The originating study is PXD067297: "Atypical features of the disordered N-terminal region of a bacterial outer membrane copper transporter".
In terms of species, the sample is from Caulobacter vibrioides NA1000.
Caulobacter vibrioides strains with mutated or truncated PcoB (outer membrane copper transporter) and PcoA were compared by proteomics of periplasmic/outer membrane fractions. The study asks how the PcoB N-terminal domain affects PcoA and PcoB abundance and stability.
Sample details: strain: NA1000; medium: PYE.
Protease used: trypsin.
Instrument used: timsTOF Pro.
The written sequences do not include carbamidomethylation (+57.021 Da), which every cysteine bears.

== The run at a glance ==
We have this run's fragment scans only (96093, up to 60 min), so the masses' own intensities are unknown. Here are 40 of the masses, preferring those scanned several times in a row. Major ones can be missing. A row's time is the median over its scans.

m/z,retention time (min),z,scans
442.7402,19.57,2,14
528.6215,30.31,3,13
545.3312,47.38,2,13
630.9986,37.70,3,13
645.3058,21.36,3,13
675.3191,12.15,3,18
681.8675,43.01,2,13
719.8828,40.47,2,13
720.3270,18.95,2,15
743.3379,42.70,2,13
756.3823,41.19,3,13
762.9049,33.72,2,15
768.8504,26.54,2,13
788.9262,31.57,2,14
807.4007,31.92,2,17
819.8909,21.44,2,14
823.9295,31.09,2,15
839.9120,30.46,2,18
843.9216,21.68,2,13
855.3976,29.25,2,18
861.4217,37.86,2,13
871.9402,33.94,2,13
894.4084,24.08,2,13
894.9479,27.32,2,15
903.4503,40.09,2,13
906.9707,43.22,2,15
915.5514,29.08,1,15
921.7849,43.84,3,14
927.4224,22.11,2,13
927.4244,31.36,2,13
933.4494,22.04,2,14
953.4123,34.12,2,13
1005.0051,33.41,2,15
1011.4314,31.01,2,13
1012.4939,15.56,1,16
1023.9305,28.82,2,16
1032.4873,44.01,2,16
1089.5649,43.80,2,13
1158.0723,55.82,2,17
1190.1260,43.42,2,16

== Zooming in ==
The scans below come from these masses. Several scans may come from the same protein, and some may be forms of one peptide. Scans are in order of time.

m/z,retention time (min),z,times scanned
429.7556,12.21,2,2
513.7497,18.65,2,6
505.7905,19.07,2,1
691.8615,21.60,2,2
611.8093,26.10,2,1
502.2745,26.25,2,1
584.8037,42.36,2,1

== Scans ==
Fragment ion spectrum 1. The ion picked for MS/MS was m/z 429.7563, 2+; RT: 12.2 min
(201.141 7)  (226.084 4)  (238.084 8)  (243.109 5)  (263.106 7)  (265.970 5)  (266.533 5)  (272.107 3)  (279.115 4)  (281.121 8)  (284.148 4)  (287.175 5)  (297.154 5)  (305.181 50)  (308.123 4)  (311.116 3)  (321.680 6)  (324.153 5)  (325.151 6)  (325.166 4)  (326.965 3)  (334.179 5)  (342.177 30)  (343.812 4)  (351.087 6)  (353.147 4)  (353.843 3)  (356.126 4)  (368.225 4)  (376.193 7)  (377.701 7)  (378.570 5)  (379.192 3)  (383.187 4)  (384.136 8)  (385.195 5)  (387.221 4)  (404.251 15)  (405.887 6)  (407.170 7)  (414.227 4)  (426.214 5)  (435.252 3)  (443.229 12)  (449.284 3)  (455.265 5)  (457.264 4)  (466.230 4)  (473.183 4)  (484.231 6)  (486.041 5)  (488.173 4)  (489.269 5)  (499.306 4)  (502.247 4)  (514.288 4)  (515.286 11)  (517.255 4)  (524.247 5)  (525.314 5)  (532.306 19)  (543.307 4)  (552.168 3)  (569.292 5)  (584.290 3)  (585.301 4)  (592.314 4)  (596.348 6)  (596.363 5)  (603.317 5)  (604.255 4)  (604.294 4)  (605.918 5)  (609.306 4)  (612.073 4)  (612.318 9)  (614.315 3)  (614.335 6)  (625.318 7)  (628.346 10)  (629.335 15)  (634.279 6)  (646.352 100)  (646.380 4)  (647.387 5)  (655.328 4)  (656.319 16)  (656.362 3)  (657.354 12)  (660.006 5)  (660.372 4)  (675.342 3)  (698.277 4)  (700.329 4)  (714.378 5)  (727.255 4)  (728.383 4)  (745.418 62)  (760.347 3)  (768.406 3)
Possible identities:
1) IVNQVTGK	0.99
Source protein: Aminopeptidase N (CCNA_02281, A0A0H3C9F4)
Interpreted peaks:
y3+ 305.181
y4+ 404.251
y5+ 532.306
y6+ 646.352
y7+ 745.418
b4+ 455.265
y3-H2O+ 287.175
y4-NH3+ 387.221
y5-NH3+ 515.286
y6-H2O+ 628.346
y7-NH3+ 728.383
int(VNQ) 342.177

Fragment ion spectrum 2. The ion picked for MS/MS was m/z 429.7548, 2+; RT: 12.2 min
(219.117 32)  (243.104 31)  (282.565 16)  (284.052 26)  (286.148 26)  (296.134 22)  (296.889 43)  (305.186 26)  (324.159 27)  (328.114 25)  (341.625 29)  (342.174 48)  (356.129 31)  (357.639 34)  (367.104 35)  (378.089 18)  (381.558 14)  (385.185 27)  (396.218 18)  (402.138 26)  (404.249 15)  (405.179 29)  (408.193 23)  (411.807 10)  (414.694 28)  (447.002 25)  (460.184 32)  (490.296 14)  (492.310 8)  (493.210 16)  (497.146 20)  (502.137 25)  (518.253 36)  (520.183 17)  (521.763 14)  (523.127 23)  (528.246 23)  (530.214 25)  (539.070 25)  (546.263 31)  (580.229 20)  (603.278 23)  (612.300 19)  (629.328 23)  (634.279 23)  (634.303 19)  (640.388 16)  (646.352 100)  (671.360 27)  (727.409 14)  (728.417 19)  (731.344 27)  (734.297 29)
The same precursor as scan 1 and at about the same time. The peaks in common include scan 1's y3+, y4+ and y6+.
Possible identities:
1) IVNQVTGK	0.90
Source protein: Aminopeptidase N (CCNA_02281, A0A0H3C9F4)
Interpreted peaks:
y3+ 305.186
y4+ 404.249
y6+ 646.352
y6-NH3+ 629.328
y7-H2O+ 727.409

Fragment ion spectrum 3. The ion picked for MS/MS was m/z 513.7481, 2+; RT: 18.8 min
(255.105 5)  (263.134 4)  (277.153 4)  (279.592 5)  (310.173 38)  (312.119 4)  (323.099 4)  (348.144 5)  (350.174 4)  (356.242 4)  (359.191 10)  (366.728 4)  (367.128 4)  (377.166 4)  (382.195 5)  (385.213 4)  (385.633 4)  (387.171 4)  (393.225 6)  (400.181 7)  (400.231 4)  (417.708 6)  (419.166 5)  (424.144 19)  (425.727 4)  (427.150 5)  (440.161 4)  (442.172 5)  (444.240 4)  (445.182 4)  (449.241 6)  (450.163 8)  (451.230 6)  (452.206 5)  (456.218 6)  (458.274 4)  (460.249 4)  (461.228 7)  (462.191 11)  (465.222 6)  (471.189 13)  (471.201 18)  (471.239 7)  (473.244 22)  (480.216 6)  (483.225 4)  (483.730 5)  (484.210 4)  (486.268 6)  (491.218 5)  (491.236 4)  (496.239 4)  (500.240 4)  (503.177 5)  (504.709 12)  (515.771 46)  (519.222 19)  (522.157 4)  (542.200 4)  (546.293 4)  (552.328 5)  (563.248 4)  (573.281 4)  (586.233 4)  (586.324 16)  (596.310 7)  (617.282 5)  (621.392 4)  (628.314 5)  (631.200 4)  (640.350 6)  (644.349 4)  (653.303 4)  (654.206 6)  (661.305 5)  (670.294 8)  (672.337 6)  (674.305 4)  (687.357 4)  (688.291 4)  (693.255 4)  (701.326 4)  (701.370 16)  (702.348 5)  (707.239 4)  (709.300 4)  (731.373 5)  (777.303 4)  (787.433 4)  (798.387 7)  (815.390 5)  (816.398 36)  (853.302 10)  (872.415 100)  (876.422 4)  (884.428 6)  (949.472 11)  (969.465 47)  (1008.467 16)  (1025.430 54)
Possible identities:
1) GPGNDIYYK	0.99
Source protein: Aminopeptidase N (CCNA_02281, A0A0H3C9F4)
Interpreted peaks:
y2+ 310.173
y3+ 473.244
y4+ 586.324
y6+ 815.390
y7+ 872.415
y8+ 969.465
y3-NH3+ 456.218
b5-NH3+ 424.144
int(GNDI) 400.181

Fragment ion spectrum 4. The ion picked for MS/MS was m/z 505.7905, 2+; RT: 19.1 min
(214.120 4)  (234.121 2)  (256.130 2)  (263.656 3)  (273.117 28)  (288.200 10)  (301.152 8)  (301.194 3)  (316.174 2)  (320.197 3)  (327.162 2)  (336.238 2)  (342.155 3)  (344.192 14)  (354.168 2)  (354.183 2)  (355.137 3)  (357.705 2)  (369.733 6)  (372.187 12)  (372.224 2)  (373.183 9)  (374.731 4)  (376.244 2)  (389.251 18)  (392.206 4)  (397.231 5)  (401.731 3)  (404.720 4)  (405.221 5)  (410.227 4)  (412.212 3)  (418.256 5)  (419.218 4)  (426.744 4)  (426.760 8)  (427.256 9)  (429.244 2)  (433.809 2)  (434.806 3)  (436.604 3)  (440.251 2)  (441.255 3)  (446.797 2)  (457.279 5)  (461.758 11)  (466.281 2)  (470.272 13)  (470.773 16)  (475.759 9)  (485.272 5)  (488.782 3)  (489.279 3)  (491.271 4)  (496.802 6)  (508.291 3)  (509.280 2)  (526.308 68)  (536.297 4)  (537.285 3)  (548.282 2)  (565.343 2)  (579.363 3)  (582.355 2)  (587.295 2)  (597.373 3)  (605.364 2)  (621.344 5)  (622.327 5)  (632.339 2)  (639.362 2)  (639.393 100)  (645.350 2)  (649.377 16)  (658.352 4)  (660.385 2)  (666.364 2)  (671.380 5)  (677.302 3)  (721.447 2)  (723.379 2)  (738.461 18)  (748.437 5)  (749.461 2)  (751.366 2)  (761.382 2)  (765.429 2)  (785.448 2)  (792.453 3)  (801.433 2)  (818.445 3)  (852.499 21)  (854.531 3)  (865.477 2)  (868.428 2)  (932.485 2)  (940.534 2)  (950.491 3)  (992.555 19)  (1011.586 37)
Possible identities:
1) ASNVLHTLR	0.99
Source protein: Aminopeptidase N (CCNA_02281, A0A0H3C9F4)
Interpreted peaks:
y2+ 288.200
y3+ 389.251
y4+ 526.308
y4++ 263.656
y5+ 639.393
y5++ 320.197
y6+ 738.461
y6++ 369.733
y7+ 852.499
y7++ 426.760
y8++ 470.272
b3+ 273.117
b4+ 372.187
b5+ 485.272
b6+ 622.327
b7+ 723.379
y3-NH3+ 372.224
y4-H2O+ 508.291
y4-NH3+ 509.280
y6-NH3+ 721.447
y8-NH3++ 461.758
b4-H2O+ 354.183
b8-H2O+ 818.445
b8-NH3++ 410.227
a4+ 344.192
a5+ 457.279
int(NV) 214.120
int(SNV) 301.152

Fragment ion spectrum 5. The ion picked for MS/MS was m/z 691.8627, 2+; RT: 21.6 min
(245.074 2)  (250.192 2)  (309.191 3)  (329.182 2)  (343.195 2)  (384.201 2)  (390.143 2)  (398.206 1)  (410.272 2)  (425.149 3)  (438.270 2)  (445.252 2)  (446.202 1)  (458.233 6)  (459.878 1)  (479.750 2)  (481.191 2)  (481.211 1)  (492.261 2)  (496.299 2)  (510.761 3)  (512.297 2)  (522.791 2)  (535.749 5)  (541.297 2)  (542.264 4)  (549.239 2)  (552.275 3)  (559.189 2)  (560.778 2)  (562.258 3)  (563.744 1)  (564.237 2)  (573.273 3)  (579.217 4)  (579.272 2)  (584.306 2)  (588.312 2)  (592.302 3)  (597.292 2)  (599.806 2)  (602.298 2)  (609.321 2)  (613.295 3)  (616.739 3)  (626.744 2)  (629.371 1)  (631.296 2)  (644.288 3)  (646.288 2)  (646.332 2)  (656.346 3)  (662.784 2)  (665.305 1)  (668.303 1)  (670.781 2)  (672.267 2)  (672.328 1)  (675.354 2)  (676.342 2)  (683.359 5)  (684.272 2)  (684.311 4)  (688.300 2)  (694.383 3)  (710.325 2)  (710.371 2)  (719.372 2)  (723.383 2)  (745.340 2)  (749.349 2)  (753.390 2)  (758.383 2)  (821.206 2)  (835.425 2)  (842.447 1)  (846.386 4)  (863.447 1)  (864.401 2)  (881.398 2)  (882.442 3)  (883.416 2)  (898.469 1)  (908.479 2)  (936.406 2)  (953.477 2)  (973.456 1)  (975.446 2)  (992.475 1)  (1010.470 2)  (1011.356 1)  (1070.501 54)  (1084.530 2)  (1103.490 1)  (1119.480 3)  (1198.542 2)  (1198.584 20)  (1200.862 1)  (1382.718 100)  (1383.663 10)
Possible identities:
1) ALKPGAWSNPEGR	0.90
Source protein: Aminopeptidase N (CCNA_02281, A0A0H3C9F4)
Interpreted peaks:
y4+ 458.233
y9+ 973.456
y10+ 1070.501
y10++ 535.749
y11+ 1198.584
y11++ 599.806
y12++ 656.346
b4+ 410.272
b9-NH3+ 908.479
precursor-NH3++ 683.359
precursor+ 1382.718

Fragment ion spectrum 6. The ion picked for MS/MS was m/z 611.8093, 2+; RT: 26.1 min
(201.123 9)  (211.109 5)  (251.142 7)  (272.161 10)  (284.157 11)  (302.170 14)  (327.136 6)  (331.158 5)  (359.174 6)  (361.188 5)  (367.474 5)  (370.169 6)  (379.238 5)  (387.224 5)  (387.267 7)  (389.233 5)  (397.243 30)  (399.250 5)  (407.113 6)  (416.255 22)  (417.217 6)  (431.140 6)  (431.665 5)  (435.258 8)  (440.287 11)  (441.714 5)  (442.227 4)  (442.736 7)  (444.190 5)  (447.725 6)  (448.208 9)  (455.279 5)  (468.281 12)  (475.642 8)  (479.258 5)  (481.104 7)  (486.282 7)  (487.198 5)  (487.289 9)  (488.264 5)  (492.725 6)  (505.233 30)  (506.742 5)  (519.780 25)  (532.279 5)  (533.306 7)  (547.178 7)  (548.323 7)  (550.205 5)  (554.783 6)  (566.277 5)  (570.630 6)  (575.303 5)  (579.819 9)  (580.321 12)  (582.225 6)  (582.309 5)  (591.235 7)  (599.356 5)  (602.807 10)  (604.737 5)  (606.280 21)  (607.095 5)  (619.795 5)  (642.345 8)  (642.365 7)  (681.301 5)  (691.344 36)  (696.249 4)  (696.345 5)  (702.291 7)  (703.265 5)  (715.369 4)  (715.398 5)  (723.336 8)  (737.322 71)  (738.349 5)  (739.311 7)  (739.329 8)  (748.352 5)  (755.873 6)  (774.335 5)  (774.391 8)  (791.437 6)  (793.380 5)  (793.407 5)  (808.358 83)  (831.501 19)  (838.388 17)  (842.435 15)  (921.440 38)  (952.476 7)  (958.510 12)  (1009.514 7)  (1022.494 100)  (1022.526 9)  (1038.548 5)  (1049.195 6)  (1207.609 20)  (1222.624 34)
Possible identities:
1) TVTLAMTGGTDR	0.99
Source protein: Aminopeptidase N (CCNA_02281, A0A0H3C9F4)
Interpreted peaks:
y4+ 448.208
y5+ 505.233
y6+ 606.280
y7+ 737.322
y8+ 808.358
y9+ 921.440
y10+ 1022.494
b2+ 201.123
b3+ 302.170
b3-H2O+ 284.157
b4-H2O+ 397.243
b5-H2O+ 468.281
int(TLAM) 417.217

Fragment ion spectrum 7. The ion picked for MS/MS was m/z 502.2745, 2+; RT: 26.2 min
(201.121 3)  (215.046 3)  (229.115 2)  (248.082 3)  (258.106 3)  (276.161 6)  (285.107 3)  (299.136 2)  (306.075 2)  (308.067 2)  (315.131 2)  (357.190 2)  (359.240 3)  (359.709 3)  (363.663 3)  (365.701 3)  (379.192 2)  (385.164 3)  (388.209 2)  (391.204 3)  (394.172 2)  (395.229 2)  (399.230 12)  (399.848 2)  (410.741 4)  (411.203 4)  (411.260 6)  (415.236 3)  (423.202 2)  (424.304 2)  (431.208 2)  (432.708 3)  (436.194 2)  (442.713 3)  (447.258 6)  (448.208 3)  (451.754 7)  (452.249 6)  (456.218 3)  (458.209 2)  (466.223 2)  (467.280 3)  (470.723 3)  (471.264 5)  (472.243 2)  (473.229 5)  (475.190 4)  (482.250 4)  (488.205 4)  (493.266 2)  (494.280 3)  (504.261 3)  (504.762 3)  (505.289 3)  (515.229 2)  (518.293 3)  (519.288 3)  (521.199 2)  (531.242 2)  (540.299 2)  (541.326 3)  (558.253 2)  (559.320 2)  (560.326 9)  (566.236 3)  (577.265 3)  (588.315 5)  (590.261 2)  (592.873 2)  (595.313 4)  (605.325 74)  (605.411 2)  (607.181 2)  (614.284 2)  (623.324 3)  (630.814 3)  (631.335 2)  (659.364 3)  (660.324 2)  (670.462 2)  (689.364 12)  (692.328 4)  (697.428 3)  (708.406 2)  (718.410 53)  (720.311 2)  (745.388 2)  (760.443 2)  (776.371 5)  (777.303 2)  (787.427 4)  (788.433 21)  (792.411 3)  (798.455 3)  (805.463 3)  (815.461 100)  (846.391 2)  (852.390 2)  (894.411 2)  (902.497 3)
Possible identities:
1) TSPLSLETR	0.98
Source protein: Aminopeptidase N (CCNA_02281, A0A0H3C9F4)
Interpreted peaks:
y4+ 518.293
y5+ 605.325
y6+ 718.410
y6++ 359.709
y7+ 815.461
y8+ 902.497
y8++ 451.754
b4+ 399.230
precursor-H2O++ 493.266
int(PLSL) 411.260

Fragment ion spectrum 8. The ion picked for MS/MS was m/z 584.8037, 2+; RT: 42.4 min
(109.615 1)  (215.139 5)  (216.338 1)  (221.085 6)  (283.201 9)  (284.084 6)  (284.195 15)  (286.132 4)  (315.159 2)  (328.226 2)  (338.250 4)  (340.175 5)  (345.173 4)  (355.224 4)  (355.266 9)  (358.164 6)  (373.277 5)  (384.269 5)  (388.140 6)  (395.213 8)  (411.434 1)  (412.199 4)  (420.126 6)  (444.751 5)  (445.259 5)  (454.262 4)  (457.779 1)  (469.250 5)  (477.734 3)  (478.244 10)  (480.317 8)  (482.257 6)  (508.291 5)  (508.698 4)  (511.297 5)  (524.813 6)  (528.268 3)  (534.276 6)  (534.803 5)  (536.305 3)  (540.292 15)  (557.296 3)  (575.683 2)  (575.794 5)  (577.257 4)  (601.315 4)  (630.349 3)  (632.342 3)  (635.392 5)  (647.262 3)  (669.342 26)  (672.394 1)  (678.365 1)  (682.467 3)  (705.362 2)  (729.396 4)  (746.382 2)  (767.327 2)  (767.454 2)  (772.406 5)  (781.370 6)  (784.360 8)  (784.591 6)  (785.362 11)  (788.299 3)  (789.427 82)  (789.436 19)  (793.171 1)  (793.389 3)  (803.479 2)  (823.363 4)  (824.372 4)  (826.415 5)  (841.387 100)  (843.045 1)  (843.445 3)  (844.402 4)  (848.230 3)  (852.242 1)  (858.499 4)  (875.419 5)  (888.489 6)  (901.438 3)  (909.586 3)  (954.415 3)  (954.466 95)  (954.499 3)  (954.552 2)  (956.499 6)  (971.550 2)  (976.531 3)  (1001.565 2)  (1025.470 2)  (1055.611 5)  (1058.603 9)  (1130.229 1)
Possible identities:
1) TLIGDEAFFR	0.99
Source protein: Aminopeptidase N (CCNA_02281, A0A0H3C9F4)
Interpreted peaks:
y3+ 469.250
y4+ 540.292
y5+ 669.342
y6+ 784.360
y7+ 841.387
y8+ 954.466
y8++ 477.734
y9++ 534.276
b2+ 215.139
b3+ 328.226
y6-NH3+ 767.327
y7-H2O+ 823.363
y7-NH3+ 824.372
b5-H2O+ 482.257
precursor-H2O++ 575.794
int(LIG) 284.195

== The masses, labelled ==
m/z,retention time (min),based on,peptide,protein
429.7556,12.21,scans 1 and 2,IVNQVTGK,Aminopeptidase N (A0A0H3C9F4)
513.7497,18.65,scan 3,GPGNDIYYK,Aminopeptidase N (A0A0H3C9F4)
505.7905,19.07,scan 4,ASNVLHTLR,Aminopeptidase N (A0A0H3C9F4)
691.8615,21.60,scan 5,ALKPGAWSNPEGR,Aminopeptidase N (A0A0H3C9F4)
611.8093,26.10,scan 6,TVTLAMTGGTDR,Aminopeptidase N (A0A0H3C9F4)
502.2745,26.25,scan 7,TSPLSLETR,Aminopeptidase N (A0A0H3C9F4)
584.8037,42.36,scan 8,TLIGDEAFFR,Aminopeptidase N (A0A0H3C9F4)

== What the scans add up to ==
- Scans 1, 2, 3, 4, 5, 6, 7 and 8: 7 peptides of Aminopeptidase N (CCNA_02281, A0A0H3C9F4). These scans cover residues 35-43, 107-119, 412-439, 469-476 and 527-538 of its 593 residues.